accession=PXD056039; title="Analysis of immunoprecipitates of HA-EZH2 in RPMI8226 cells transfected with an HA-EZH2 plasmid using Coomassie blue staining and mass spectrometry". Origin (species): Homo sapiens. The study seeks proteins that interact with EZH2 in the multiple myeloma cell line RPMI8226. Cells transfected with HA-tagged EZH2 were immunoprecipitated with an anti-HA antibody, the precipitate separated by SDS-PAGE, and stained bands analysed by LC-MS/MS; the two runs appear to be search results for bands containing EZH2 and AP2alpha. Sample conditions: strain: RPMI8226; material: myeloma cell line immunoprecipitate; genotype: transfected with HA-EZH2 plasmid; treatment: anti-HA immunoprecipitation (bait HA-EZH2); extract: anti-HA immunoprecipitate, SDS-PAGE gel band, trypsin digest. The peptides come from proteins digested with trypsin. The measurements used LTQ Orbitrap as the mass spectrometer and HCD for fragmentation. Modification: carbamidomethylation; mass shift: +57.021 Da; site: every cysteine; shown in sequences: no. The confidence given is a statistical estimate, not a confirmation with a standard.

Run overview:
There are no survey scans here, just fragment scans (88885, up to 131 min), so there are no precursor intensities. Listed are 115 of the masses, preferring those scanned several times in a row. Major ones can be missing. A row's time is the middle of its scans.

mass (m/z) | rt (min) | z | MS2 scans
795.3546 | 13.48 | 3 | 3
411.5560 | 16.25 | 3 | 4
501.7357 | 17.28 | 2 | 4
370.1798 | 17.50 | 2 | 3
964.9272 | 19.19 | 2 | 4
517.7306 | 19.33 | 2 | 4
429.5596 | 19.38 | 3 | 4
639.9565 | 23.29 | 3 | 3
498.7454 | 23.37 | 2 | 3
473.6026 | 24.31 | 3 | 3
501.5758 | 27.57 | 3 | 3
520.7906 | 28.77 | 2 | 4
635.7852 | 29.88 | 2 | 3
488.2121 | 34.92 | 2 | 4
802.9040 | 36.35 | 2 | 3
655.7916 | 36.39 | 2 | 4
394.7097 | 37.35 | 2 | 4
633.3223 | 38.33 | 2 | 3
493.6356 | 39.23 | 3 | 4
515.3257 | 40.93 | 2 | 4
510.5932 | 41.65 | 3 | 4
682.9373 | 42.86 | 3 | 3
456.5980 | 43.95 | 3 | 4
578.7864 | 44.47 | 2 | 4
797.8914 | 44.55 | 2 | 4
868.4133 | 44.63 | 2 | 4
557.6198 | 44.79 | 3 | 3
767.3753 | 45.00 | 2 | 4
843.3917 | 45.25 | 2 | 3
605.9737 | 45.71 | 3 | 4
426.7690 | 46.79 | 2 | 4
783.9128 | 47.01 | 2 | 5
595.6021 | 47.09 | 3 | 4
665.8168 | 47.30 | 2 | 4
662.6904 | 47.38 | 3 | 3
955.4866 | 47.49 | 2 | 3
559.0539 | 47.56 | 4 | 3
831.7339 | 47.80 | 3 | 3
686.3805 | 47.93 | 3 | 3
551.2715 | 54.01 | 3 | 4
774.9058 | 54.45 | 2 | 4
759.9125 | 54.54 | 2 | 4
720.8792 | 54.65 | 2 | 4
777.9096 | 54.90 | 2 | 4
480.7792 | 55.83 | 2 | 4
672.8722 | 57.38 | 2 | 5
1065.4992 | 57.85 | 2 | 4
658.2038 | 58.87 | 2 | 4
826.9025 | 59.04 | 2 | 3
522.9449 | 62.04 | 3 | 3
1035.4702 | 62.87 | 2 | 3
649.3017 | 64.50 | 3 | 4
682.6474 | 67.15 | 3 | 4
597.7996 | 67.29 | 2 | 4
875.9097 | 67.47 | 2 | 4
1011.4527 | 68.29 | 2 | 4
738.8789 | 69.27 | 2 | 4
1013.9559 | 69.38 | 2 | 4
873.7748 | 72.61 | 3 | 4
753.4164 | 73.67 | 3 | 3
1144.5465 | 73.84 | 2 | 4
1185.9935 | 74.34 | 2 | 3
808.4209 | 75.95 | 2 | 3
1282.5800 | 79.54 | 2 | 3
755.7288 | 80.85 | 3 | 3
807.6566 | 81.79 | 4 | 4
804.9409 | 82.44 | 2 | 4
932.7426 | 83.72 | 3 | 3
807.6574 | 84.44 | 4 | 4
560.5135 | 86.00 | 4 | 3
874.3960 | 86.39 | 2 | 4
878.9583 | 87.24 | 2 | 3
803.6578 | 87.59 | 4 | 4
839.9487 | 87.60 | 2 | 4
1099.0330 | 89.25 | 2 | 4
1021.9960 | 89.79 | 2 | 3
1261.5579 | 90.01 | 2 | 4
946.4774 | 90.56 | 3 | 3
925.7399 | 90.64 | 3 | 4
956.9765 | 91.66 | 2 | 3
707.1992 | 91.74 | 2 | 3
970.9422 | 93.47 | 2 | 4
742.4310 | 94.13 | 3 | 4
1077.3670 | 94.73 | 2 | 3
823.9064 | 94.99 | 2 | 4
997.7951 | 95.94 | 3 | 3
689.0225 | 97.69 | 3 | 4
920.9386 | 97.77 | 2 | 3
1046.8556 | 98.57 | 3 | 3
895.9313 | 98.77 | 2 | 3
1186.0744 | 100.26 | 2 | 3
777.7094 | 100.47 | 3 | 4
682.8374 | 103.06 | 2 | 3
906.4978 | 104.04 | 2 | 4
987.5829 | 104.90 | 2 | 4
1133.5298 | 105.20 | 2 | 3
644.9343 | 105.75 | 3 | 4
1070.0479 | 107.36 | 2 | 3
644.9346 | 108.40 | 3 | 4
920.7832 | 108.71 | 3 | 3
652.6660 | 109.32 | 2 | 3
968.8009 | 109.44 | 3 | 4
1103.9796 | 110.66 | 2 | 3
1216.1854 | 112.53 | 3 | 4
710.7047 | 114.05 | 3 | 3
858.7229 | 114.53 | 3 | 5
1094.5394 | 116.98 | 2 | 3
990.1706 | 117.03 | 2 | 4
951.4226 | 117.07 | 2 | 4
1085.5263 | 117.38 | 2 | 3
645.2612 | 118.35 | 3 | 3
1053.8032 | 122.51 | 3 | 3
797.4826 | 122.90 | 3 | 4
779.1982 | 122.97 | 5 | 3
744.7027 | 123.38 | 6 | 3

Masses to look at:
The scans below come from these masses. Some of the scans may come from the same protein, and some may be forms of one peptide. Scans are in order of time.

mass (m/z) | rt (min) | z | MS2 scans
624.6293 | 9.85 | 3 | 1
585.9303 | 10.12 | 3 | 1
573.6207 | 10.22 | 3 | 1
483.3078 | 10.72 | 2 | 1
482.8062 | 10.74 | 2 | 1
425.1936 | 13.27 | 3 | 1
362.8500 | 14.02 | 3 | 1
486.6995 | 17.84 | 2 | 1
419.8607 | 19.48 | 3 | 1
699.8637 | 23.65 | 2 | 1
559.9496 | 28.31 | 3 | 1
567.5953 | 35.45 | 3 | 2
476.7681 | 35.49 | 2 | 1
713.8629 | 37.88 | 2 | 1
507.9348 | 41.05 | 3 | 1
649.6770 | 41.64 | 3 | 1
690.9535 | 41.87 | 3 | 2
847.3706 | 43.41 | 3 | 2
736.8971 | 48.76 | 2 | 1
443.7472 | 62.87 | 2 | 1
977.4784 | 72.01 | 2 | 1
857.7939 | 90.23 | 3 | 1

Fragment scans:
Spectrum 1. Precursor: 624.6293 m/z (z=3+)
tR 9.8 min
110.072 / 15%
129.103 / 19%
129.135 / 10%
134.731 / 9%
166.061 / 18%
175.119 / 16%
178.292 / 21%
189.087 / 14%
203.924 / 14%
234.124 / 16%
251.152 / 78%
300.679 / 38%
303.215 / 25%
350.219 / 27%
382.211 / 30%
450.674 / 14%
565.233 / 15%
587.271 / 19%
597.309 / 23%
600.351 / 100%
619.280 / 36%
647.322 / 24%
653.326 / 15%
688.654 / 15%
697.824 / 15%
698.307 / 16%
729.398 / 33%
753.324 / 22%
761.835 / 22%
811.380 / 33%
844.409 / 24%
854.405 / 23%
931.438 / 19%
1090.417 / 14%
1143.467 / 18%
Best hit: IHVQSSSDSSDEPAEKR
Probability correct: 0.99
Explained peaks: 110.072 (immonium H), 175.119 (y1), 251.152 (b2), 300.679 (y5^2), 303.215 (y2), 350.219 (b3), 600.351 (y5), 729.398 (y6), 753.324 (y14-NH3^2), 761.835 (y14^2), 811.380 (y15^2), 844.409 (y7), 854.405 (b8), 931.438 (y8)

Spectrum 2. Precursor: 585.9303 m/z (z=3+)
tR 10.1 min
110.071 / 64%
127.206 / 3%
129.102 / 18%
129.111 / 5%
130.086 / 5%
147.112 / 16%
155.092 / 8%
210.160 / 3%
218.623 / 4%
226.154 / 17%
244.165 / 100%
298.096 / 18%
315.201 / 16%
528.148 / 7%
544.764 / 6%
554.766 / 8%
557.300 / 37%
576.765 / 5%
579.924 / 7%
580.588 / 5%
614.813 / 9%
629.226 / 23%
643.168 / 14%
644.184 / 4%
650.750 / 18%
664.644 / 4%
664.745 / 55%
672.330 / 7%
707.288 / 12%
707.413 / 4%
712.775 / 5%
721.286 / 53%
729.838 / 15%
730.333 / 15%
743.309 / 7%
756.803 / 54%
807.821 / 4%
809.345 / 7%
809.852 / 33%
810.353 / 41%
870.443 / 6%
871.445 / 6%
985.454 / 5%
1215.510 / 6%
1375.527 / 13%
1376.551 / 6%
Best hit: HCDDDGRTENGALAPK
Probability correct: 0.99
Explained peaks: 110.071 (immonium H), 129.102 (y1-H2O), 129.111 (immonium R), 130.086 (y1-NH3), 147.112 (y1), 226.154 (y2-H2O), 244.165 (y2), 298.096 (b2), 315.201 (y3), 528.148 (b4), 557.300 (y11^2), 579.924 (precursor-H2O^3), 614.813 (y12^2), 629.226 (b11^2), 643.168 (b5), 664.745 (b12^2), 672.330 (y13^2), 712.775 (b13-NH3^2), 721.286 (b13^2), 729.838 (y14^2), 730.333 (y14^2 M+1), 756.803 (b14^2), 809.852 (y15^2), 810.353 (y15^2 M+1)

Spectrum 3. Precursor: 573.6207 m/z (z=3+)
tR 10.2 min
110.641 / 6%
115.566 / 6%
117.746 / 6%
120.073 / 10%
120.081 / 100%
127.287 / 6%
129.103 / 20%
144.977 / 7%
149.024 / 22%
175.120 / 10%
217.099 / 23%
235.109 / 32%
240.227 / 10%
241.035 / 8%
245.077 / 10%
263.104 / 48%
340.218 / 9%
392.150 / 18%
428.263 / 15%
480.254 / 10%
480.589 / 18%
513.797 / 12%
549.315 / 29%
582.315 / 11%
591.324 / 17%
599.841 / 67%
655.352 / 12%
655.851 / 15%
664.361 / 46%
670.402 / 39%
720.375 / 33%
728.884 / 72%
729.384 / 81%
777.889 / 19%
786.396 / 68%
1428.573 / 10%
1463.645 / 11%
Best hit: FDEETANNKGGKGPVR
Probability correct: 0.99
Explained peaks: 120.081 (immonium F), 175.120 (y1), 235.109 (a2), 245.077 (internal DE), 263.104 (b2), 392.150 (b3), 428.263 (y4), 513.797 (y10^2), 549.315 (y11^2), 591.324 (y12-NH3^2), 599.841 (y12^2), 655.352 (y13-H2O^2), 655.851 (y13-NH3^2), 664.361 (y13^2), 670.402 (y7), 720.375 (y14-NH3^2), 728.884 (y14^2), 729.384 (y14^2 M+1), 777.889 (y15-NH3^2), 786.396 (y15^2)

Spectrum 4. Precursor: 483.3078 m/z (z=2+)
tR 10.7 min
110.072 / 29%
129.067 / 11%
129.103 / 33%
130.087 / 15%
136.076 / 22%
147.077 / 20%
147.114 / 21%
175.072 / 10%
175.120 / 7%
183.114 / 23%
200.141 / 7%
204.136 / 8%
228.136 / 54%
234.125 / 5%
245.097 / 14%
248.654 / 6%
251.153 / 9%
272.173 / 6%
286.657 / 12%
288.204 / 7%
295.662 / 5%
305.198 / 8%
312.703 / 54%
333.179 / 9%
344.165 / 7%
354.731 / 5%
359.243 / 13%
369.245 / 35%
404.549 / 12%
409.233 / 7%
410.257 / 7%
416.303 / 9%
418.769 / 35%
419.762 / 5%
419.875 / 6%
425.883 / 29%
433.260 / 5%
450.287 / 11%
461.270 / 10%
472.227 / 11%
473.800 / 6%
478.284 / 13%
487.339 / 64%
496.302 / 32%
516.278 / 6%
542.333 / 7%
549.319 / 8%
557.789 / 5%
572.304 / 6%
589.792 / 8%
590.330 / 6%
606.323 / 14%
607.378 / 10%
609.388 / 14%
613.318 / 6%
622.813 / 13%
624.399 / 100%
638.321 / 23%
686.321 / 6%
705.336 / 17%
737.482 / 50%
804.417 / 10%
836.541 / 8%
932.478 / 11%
Best hit: GAVLHALRK via the M+1 peak
Probability correct: 0.99
Explained peaks: 110.072 (immonium H), 129.067 (b2), 129.103 (y1-H2O), 130.087 (y1-NH3), 147.114 (y1), 200.141 (a3), 228.136 (b3), 251.153 (internal LH), 312.703 (y5^2), 369.245 (y6^2), 416.303 (y3), 450.287 (a5), 473.800 (precursor-H2O^2), 478.284 (b5), 487.339 (y4), 549.319 (b6), 607.378 (y5-NH3), 624.399 (y5), 737.482 (y6)

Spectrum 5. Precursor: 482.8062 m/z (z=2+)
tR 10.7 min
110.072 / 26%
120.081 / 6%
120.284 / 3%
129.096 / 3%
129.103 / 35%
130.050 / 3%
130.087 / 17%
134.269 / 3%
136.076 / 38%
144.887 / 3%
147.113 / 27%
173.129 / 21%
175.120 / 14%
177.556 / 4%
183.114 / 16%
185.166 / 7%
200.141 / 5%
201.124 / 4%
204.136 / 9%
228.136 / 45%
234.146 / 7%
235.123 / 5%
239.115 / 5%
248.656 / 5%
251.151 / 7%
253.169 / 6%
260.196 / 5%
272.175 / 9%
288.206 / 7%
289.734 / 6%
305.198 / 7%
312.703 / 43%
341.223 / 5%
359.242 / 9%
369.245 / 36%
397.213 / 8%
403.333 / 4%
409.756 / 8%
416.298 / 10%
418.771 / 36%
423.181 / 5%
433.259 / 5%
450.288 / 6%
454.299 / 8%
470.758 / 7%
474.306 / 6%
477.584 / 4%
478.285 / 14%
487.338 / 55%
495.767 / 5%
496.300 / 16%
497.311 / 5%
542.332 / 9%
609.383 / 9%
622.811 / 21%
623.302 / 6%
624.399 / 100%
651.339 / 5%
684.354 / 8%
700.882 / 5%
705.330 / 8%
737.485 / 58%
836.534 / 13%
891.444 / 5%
Best hit: GAVLHALRK
Probability correct: 0.99
Explained peaks: 110.072 (immonium H), 129.103 (y1-H2O), 130.087 (y1-NH3), 147.113 (y1), 200.141 (a3), 228.136 (b3), 251.151 (internal LH), 312.703 (y5^2), 341.223 (b4), 369.245 (y6^2), 409.756 (b8^2), 416.298 (y3), 450.288 (a5), 454.299 (y8^2), 478.285 (b5), 487.338 (y4), 624.399 (y5), 737.485 (y6)

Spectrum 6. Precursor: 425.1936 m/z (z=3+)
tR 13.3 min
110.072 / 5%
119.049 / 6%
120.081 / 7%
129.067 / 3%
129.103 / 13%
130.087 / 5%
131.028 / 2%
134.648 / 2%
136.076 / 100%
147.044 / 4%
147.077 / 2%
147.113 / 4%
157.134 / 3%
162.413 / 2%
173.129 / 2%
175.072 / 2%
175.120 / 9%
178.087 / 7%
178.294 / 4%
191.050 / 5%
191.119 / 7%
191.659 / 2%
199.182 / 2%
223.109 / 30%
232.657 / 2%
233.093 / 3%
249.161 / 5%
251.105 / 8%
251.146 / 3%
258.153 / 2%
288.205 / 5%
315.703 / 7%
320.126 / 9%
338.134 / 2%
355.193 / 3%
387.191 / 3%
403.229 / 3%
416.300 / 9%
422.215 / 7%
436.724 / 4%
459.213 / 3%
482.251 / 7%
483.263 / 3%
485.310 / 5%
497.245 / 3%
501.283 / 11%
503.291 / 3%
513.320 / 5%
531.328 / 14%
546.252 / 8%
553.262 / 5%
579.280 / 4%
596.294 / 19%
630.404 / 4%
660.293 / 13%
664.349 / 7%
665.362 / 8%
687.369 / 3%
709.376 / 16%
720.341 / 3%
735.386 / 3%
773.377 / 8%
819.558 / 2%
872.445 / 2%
Best hit: YSSYLNSHM(ox)R
Probability correct: 0.99
Explained peaks: 110.072 (immonium H), 136.076 (immonium Y), 147.077 (internal SS-CO), 175.072 (internal SS), 175.120 (y1), 223.109 (a2), 233.093 (b2-H2O), 251.105 (b2), 320.126 (b3-H2O), 338.134 (b3), 355.193 (y6-CH4SO^2), 387.191 (y6^2), 459.213 (y3), 482.251 (y4-CH4SO), 546.252 (y4), 596.294 (y5-CH4SO), 660.293 (y5), 709.376 (y6-CH4SO), 773.377 (y6), 872.445 (y7-CH4SO)

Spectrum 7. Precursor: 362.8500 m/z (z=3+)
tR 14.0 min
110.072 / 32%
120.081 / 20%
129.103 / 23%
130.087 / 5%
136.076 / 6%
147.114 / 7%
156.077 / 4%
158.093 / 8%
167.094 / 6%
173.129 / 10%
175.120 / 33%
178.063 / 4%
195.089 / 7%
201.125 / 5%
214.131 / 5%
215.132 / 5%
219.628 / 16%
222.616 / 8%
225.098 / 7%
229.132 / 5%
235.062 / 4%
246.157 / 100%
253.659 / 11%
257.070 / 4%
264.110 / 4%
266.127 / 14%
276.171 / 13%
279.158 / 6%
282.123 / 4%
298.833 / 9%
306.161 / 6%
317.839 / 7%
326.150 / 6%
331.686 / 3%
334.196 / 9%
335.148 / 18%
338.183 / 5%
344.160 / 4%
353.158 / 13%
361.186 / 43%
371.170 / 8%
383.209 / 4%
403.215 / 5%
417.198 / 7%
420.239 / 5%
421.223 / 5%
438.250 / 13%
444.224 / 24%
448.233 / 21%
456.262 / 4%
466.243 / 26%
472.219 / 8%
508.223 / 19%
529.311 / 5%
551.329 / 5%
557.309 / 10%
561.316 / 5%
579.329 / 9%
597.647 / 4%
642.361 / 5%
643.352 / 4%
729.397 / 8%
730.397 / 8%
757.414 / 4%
Best hit: AGHSLLM(ox)DAR
Probability correct: 0.99
Explained peaks: 110.072 (immonium H), 158.093 (y1-NH3), 167.094 (internal GH-CO), 173.129 (internal SL-CO), 175.120 (y1), 195.089 (internal GH), 201.125 (internal SL), 225.098 (internal HS), 229.132 (y2-NH3), 246.157 (y2), 264.110 (internal GHS-H2O), 266.127 (b3), 282.123 (internal GHS), 335.148 (b4-H2O), 338.183 (internal HSL), 344.160 (y3-NH3), 353.158 (b4), 361.186 (y3), 438.250 (a5), 444.224 (y4-CH4SO), 448.233 (b5-H2O), 466.243 (b5), 508.223 (y4), 557.309 (y5-CH4SO), 561.316 (b6-H2O), 579.329 (b6)

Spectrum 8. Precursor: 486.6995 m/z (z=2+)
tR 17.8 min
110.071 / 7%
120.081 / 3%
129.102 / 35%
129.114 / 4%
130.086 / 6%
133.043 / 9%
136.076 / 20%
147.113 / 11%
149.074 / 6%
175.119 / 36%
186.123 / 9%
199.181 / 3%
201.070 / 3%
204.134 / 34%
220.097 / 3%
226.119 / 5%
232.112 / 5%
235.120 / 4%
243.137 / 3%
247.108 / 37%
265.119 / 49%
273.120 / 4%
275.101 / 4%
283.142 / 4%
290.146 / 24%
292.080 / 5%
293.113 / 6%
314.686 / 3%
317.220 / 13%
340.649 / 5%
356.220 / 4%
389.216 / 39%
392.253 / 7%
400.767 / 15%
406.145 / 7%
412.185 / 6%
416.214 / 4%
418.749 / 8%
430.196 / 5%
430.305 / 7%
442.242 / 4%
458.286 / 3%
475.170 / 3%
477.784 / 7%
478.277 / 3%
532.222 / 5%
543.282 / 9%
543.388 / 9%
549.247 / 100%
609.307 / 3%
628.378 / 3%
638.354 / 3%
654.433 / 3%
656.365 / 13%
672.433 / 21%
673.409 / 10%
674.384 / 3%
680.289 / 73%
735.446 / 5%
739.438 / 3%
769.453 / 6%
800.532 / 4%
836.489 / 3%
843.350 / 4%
Best hit: EYMCVDR
Probability correct: 0.99
Explained peaks: 129.114 (immonium R), 133.043 (immonium C(cam)), 136.076 (immonium Y), 175.119 (y1), 265.119 (a2), 273.120 (y2-NH3), 275.101 (b2-H2O), 290.146 (y2), 292.080 (internal MC), 293.113 (b2), 340.649 (y5^2), 389.216 (y3), 406.145 (b3-H2O), 532.222 (y4-NH3), 549.247 (y4), 680.289 (y5), 843.350 (y6)

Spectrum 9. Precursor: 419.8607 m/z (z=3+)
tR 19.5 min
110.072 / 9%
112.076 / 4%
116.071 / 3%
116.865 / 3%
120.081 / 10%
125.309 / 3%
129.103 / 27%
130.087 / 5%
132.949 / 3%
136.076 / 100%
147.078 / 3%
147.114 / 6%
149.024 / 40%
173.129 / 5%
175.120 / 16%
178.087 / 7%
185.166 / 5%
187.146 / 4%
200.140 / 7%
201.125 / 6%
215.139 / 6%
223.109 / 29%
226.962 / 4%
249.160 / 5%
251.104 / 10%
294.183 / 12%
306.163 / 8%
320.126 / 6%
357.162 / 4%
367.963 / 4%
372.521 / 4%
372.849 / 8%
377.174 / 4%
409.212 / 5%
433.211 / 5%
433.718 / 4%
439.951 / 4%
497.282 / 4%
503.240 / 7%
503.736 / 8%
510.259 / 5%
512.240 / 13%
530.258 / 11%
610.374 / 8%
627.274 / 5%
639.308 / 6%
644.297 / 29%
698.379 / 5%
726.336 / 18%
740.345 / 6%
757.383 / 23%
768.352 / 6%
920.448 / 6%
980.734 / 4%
Against scan 6, the neutral mass is about 16.00 Da lighter. Shared peaks include that scan's b2 and y1. Moved by the same mass: scan 6's y4 to 530.258, y5 to 644.297, y6 to 757.383.
Best hit: YSSYLNSHMR
Probability correct: 0.99
Explained peaks: 110.072 (immonium H), 136.076 (immonium Y), 175.120 (y1), 223.109 (a2), 251.104 (b2), 306.163 (y2), 320.126 (b3-H2O), 512.240 (y4-H2O), 530.258 (y4), 627.274 (y5-NH3), 644.297 (y5), 757.383 (y6), 920.448 (y7)

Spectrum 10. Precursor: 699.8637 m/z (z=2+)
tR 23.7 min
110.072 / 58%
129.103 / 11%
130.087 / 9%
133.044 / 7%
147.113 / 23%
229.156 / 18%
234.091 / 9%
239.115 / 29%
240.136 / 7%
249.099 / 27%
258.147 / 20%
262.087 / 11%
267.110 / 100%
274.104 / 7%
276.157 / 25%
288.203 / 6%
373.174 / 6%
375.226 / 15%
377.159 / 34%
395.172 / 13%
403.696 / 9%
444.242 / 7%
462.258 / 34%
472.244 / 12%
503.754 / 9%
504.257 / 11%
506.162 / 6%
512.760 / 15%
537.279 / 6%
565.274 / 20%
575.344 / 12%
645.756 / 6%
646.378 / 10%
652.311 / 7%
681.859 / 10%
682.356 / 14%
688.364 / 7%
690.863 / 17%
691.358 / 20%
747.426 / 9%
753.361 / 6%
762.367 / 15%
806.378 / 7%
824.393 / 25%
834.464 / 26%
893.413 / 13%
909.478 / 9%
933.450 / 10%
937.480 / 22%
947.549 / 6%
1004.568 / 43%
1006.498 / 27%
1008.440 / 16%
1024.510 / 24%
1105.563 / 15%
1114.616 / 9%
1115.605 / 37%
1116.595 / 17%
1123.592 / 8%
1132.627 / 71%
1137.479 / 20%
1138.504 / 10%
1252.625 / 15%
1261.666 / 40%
Best hit: HEQGLSTALSVEK
Probability correct: 0.99
Explained peaks: 110.072 (immonium H), 129.103 (y1-H2O), 130.087 (y1-NH3), 147.113 (y1), 239.115 (a2), 249.099 (b2-H2O), 258.147 (y2-H2O), 267.110 (b2), 276.157 (y2), 375.226 (y3), 377.159 (b3-H2O), 395.172 (b3), 403.696 (b8-H2O^2), 444.242 (y4-H2O), 462.258 (y4), 503.754 (b10-H2O^2), 504.257 (b10-H2O^2 M+1), 512.760 (b10^2), 537.279 (a5), 565.274 (b5), 575.344 (y5), 646.378 (y6), 652.311 (b6), 690.863 (precursor-H2O^2), 691.358 (precursor-NH3^2), 747.426 (y7), 753.361 (b7), 806.378 (b8-H2O), 824.393 (b8), 834.464 (y8), 909.478 (a9), 937.480 (b9), 947.549 (y9), 1004.568 (y10), 1006.498 (b10-H2O), 1024.510 (b10), 1105.563 (b11-H2O), 1114.616 (y11-H2O), 1115.605 (y11-NH3), 1123.592 (b11), 1132.627 (y11), 1252.625 (b12), 1261.666 (y12)

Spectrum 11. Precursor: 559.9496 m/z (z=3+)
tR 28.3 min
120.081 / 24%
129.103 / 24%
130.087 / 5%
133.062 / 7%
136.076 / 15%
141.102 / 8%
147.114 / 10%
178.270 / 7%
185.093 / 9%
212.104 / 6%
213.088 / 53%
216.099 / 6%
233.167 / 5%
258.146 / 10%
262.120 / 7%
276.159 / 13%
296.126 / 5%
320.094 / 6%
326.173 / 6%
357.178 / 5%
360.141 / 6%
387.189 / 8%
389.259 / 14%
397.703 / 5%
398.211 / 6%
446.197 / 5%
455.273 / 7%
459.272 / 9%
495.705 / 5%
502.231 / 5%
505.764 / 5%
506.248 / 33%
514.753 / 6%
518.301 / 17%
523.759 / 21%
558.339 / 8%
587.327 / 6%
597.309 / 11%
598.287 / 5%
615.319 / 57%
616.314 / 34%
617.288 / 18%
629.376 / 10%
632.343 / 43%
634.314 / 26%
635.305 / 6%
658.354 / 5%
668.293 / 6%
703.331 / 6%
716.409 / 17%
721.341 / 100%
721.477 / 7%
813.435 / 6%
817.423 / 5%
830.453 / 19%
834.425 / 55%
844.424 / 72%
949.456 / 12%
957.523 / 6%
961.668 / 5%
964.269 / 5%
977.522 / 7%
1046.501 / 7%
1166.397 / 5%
Best hit: KFLENPDLSQTEEK
Probability correct: 0.99
Explained peaks: 120.081 (immonium F), 129.103 (y1-H2O), 130.087 (y1-NH3), 147.114 (y1), 185.093 (internal PD-CO), 212.104 (internal NP), 213.088 (internal PD), 216.099 (internal SQ), 258.146 (y2-H2O), 276.159 (y2), 326.173 (internal PDL), 357.178 (internal LEN), 360.141 (internal TEE), 387.189 (y3-H2O), 389.259 (b3), 506.248 (y4), 514.753 (y9-H2O^2), 518.301 (b4), 523.759 (y9^2), 615.319 (b5-NH3), 617.288 (y5-NH3), 632.343 (b5), 634.314 (y5), 703.331 (y6-H2O), 721.341 (y6), 834.425 (y7), 844.424 (b7), 949.456 (y8), 957.523 (b8), 1046.501 (y9)

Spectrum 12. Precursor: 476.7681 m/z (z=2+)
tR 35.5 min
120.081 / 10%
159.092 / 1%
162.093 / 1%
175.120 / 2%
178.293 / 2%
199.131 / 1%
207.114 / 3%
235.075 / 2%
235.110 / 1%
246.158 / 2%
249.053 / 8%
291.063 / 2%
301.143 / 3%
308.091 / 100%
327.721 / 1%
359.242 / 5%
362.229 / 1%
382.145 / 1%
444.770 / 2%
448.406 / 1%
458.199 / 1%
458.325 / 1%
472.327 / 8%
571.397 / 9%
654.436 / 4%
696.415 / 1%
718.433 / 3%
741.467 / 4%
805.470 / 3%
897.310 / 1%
Best hit: FSM(ox)VILAR
Probability correct: 0.99
Explained peaks: 120.081 (immonium F), 175.120 (y1), 207.114 (a2), 235.110 (b2), 246.158 (y2), 359.242 (y3), 382.145 (b3), 444.770 (precursor-CH4SO^2), 472.327 (y4), 571.397 (y5), 654.436 (y6-CH4SO), 718.433 (y6), 741.467 (y7-CH4SO), 805.470 (y7)

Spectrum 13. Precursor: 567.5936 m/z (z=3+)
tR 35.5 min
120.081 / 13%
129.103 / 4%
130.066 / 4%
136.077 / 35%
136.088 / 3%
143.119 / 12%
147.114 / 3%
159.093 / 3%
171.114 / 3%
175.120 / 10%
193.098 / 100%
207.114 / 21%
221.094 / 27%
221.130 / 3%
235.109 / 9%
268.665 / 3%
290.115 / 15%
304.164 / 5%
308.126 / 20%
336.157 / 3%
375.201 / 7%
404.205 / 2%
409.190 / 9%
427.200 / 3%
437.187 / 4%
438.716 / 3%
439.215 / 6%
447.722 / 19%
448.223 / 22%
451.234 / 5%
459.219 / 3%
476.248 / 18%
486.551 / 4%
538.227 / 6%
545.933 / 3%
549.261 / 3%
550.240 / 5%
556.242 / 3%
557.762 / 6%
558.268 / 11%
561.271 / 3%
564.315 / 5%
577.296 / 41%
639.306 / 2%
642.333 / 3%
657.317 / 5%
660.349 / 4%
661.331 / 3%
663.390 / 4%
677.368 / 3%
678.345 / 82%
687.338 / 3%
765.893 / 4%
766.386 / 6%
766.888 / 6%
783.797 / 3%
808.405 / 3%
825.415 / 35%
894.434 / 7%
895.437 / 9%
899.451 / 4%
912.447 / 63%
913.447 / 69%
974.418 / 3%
Best hit: not identified
Some peaks fit a peptide that may have been co-isolated: GYSFTTTAER, charge 2, m/z 566.77; its peaks: 175.120 (y1), 221.094 (b2), 304.164 (y2), 308.126 (b3), 375.201 (y3), 476.248 (y4), 556.242 (b5), 577.296 (y5), 678.345 (y6), 825.415 (y7), 912.447 (y8)

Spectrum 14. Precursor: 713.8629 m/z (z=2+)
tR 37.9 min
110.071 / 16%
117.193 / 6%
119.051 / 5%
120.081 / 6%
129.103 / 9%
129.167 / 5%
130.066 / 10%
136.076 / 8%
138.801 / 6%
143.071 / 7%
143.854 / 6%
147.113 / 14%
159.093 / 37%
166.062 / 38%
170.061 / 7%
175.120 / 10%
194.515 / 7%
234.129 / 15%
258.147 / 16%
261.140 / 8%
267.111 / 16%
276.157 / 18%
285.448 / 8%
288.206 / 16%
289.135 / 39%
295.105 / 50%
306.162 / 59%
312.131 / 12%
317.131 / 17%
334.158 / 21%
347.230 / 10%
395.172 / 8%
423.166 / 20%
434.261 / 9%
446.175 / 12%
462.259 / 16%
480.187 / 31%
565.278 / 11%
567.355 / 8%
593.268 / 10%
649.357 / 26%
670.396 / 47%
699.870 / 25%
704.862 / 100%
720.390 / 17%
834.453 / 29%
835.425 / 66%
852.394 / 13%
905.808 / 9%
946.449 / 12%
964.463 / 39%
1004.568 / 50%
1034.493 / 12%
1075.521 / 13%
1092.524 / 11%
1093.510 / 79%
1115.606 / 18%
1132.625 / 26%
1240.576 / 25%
Compared with scan 10, the neutral mass is about 28.00 Da heavier. The peaks in common include scan 10's y1, y2, y4, y8, y10 and y11. Moved by the same mass: scan 10's b2 to 295.105, b3 to 423.166, b5 to 593.268, b8 to 852.394.
Best hit: (fo)-HEQGLSTALSVEK
Probability correct: 0.85
Close rivals: anything else (confidence 0.15)
Explained peaks: 110.071 (immonium H), 129.103 (y1-H2O), 147.113 (y1), 166.062 (b1), 258.147 (y2-H2O), 267.111 (a2), 276.157 (y2), 295.105 (b2), 395.172 (a3), 423.166 (b3), 462.259 (y4), 480.187 (b4), 565.278 (a5), 593.268 (b5), 704.862 (precursor-H2O^2), 834.453 (y8), 852.394 (b8), 1004.568 (y10), 1034.493 (b10-H2O), 1115.606 (y11-NH3), 1132.625 (y11)

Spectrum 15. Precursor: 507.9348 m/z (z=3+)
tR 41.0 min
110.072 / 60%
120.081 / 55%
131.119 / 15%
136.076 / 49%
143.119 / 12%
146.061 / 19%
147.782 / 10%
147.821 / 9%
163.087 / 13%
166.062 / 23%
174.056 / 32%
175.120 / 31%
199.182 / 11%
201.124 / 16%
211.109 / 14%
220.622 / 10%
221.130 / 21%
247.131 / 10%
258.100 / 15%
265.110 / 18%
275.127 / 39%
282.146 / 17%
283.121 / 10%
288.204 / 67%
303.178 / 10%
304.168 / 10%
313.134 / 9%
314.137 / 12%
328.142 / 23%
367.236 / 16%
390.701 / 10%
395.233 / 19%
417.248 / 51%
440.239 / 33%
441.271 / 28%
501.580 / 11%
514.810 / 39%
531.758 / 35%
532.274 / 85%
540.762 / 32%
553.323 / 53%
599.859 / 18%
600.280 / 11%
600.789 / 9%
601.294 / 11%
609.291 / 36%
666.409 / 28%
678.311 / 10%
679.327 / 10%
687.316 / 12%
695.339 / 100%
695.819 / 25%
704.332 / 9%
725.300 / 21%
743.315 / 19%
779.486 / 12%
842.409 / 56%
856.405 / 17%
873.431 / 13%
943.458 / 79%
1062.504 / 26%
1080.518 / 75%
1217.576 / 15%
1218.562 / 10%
Best hit: (fo)-HFSQGSALILHQR
Probability correct: 0.75
Close rivals: anything else (confidence 0.25)
Explained peaks: 110.072 (immonium H), 120.081 (immonium F), 166.062 (b1), 175.120 (y1), 220.622 (y3^2), 303.178 (y2), 313.134 (b2), 440.239 (y3), 553.323 (y4), 666.409 (y5), 725.300 (b7-H2O), 743.315 (b7), 779.486 (y6), 856.405 (b8)

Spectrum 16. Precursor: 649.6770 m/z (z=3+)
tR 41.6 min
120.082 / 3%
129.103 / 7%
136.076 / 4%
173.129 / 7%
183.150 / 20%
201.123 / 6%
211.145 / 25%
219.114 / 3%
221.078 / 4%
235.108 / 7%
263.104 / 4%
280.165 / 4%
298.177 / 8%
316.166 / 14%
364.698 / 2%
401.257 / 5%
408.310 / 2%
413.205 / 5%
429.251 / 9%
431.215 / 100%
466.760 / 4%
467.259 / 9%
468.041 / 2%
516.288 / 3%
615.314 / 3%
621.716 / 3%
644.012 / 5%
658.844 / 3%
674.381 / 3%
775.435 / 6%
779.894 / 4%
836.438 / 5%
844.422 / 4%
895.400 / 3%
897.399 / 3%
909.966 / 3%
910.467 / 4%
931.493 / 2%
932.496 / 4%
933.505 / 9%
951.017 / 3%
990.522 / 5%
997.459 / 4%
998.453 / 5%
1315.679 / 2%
Against scan 11, this peptide measures about 269.18 Da heavier. Recurring here: that scan's b7. Shifted by that mass: that scan's y4 to 775.435 (y6 here), y6 to 990.522 (y8 here), y9 to 1315.679 (y11 here).
Best hit: KFLENPDLSQTEEKLR
Probability correct: 0.90
Explained peaks: 120.082 (immonium F), 615.314 (b5-NH3), 644.012 (precursor-NH3^3), 674.381 (y5), 775.435 (y6), 779.894 (y13^2), 836.438 (y14^2), 844.422 (b7), 909.966 (y15^2), 910.467 (y15^2 M+1), 990.522 (y8), 1315.679 (y11)

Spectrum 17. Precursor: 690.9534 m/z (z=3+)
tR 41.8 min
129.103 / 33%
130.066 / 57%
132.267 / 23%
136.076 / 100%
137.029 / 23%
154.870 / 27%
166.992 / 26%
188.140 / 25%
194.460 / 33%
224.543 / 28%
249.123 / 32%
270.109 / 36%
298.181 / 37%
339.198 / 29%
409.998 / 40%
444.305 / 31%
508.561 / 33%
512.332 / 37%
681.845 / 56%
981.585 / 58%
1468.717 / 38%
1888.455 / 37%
Best hit: unidentified

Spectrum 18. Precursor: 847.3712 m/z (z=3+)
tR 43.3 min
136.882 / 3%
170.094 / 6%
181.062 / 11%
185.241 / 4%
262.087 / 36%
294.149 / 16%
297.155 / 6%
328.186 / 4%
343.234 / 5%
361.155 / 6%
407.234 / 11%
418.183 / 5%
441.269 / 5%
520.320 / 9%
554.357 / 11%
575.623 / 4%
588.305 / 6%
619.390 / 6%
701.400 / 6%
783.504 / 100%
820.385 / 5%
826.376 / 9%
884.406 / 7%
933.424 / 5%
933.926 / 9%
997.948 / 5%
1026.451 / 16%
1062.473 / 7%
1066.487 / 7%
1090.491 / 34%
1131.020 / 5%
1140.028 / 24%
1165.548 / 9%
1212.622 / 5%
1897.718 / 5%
Best hit: NM(ox)VGAGEVDEDLEVETKEECE(me)K
Probability correct: 0.10
Close rivals: NM(ox)VGAGEVDEDLEVE(me)TKEECEK (confidence 0.10); NM(ox)VGAGEVDEDLEVETKE(me)ECEK (confidence 0.10); NM(ox)VGAGEVDEDLEVETKEE(me)CEK (confidence 0.10); anything else (confidence 0.60)
Explained peaks for the first candidate: 262.087 (b2), 297.155 (b3-CH4SO), 361.155 (b3), 418.183 (b4), 826.376 (y13^2), 933.424 (y15^2), 933.926 (y15^2 M+1), 997.948 (y16^2), 1026.451 (y17^2), 1066.487 (y8), 1090.491 (y19^2), 1131.020 (y20-H2O^2), 1140.028 (y20^2), 1165.548 (y9)

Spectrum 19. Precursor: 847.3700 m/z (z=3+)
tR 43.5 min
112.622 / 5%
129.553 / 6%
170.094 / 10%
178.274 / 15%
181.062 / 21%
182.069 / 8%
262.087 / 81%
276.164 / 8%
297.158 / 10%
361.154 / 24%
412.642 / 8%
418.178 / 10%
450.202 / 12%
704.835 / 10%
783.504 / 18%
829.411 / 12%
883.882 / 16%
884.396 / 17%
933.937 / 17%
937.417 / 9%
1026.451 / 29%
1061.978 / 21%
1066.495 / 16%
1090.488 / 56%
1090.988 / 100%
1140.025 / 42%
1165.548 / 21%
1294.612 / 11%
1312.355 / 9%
Best hit: NM(ox)VGAGEVDEDLEVETKEECE(me)K
Probability correct: 0.35
Close rivals: anything else (confidence 0.65)
Explained peaks: 262.087 (b2), 297.158 (b3-CH4SO), 361.154 (b3), 418.178 (b4), 450.202 (y3), 883.882 (y14^2), 937.417 (y7), 1026.451 (y17^2), 1061.978 (y18^2), 1066.495 (y8), 1090.488 (y19^2), 1090.988 (y19^2 M+1), 1140.025 (y20^2), 1165.548 (y9), 1294.612 (y10)

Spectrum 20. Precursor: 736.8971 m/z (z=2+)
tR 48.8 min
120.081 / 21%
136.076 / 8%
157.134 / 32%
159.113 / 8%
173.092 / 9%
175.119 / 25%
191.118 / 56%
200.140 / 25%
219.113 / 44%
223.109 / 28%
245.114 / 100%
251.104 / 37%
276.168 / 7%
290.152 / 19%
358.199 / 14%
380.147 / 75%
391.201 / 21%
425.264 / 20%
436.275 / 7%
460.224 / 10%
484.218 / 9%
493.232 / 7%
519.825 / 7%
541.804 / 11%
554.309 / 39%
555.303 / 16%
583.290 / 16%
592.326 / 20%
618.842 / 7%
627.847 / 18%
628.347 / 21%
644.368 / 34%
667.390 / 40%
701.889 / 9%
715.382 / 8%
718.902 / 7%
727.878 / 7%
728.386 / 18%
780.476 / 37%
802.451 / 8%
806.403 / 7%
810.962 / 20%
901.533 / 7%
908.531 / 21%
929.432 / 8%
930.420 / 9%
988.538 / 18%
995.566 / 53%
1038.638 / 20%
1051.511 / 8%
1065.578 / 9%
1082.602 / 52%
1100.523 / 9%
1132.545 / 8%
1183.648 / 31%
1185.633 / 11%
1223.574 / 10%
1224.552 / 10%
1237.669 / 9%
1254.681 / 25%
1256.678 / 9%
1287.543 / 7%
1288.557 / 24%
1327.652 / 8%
Best hit: AFATSSQLIEHIR
Probability correct: 0.99
Explained peaks: 120.081 (immonium F), 173.092 (internal AT), 175.119 (y1), 191.118 (a2), 219.113 (b2), 290.152 (b3), 391.201 (b4), 425.264 (y3), 460.224 (b5-H2O), 541.804 (y9^2), 554.309 (y4), 592.326 (y10^2), 618.842 (y11-H2O^2), 627.847 (y11^2), 628.347 (y11^2 M+1), 667.390 (y5), 728.386 (precursor-NH3^2), 780.476 (y6), 806.403 (b8), 908.531 (y7), 995.566 (y8), 1065.578 (y9-NH3), 1082.602 (y9), 1183.648 (y10), 1237.669 (y11-NH3), 1254.681 (y11)

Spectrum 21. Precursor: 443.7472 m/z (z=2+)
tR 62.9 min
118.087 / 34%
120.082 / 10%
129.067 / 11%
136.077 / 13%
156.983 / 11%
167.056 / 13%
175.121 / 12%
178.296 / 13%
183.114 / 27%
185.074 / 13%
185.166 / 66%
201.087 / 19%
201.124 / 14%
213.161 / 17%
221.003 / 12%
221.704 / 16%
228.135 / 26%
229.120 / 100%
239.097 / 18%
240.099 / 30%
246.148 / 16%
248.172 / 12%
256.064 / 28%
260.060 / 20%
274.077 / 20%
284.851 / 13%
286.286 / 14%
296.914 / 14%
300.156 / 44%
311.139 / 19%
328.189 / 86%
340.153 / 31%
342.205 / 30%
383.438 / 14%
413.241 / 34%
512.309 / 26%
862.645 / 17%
Best hit: VLDLAEQV
Probability correct: 0.80
Close rivals: anything else (confidence 0.20)
Explained peaks: 118.087 (y1), 185.166 (a2), 213.161 (b2), 228.135 (y2-H2O), 229.120 (y2-NH3), 246.148 (y2), 300.156 (internal DLA), 328.189 (b3), 342.205 (internal LDL), 413.241 (internal LDLA), 512.309 (b5)

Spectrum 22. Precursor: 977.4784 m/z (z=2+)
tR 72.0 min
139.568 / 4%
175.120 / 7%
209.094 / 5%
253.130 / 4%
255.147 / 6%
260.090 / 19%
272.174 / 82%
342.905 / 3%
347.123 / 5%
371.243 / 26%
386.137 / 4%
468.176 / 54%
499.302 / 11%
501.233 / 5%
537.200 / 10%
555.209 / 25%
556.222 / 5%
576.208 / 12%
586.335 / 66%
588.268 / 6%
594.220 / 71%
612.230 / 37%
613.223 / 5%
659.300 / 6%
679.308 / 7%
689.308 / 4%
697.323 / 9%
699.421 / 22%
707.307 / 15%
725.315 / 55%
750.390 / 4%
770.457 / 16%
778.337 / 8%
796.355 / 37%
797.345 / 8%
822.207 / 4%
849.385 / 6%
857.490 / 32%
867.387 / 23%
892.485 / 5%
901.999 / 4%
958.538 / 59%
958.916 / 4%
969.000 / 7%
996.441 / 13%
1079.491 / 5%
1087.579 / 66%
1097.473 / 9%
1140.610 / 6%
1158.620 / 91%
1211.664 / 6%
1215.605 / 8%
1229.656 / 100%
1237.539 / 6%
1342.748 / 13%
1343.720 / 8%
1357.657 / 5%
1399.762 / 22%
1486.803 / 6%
Best hit: (pyro)-QPSGDSGLAAETSAISQVPR
Probability correct: 0.99
Explained peaks: 175.120 (y1), 209.094 (b2), 255.147 (y2-NH3), 260.090 (internal SGD), 272.174 (y2), 347.123 (internal SGDS), 371.243 (y3), 468.176 (b5), 499.302 (y4), 537.200 (b6-H2O), 555.209 (b6), 586.335 (y5), 594.220 (b7-H2O), 612.230 (b7), 697.323 (a8), 699.421 (y6), 707.307 (b8-H2O), 725.315 (b8), 770.457 (y7), 778.337 (b9-H2O), 796.355 (b9), 849.385 (b10-H2O), 857.490 (y8), 867.387 (b10), 958.538 (y9), 996.441 (b11), 1087.579 (y10), 1097.473 (b12), 1140.610 (y11-H2O), 1158.620 (y11), 1229.656 (y12), 1237.539 (b14-H2O), 1342.748 (y13), 1399.762 (y14), 1486.803 (y15)

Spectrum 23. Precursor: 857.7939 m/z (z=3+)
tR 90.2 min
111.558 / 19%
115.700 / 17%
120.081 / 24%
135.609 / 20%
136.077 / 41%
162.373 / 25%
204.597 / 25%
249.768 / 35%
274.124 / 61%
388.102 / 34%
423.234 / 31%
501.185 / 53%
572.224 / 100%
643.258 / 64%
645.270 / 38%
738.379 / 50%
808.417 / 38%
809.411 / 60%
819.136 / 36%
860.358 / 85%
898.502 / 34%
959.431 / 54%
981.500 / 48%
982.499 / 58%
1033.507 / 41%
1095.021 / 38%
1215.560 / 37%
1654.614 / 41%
Best hit: none found

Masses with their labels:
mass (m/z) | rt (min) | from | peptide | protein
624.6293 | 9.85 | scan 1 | IHVQSSSDSSDEPAEKR | ARB2A
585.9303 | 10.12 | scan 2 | HCDDDGRTENGALAPK | ZNF24
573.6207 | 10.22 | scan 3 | FDEETANNKGGKGPVR | TMOD2
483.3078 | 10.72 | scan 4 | GAVLHALRK via the M+1 peak | METTL17
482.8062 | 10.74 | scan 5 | GAVLHALRK | METTL17
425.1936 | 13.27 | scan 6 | YSSYLNSHM(ox)R | ZNF121
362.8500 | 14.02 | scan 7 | AGHSLLM(ox)DAR | METTL17
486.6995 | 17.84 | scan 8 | EYMCVDR | METTL17
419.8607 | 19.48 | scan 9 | YSSYLNSHMR | ZNF121
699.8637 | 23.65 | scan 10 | HEQGLSTALSVEK | RBM17
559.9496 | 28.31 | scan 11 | KFLENPDLSQTEEK | METTL17
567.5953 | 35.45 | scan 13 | unlabelled | -
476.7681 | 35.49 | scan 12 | FSM(ox)VILAR | METTL17
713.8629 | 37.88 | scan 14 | (fo)-HEQGLSTALSVEK | RBM17
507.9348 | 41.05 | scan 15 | (fo)-HFSQGSALILHQR (uncertain) | ZNF24, if the peptide is right
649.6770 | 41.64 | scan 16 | KFLENPDLSQTEEKLR | METTL17
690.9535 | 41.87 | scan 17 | unlabelled | -
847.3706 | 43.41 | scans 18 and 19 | NM(ox)VGAGEVDEDLEVETKEECE(me)K (only a guess) | RBM17, if the peptide is right
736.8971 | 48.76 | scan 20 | AFATSSQLIEHIR | ZNF121
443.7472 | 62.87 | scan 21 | VLDLAEQV (uncertain) | RBM17, if the peptide is right
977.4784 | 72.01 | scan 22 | (pyro)-QPSGDSGLAAETSAISQVPR | BCL7A
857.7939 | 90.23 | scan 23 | unlabelled | -

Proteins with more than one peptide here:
- Scans 4, 5, 7, 8, 11, 12 and 16: 6 peptides of Ribosome assembly protein METTL17, mitochondrial (METTL17, Q9H7H0). These scans cover residues 116-140, 213-219, 301-310 and 369-376 of its 456 residues.
- Scans 6, 9 and 20: 2 peptides of Zinc finger protein 121 (ZNF121, P58317). These scans cover residues 155-164 and 320-332 of its 390 residues.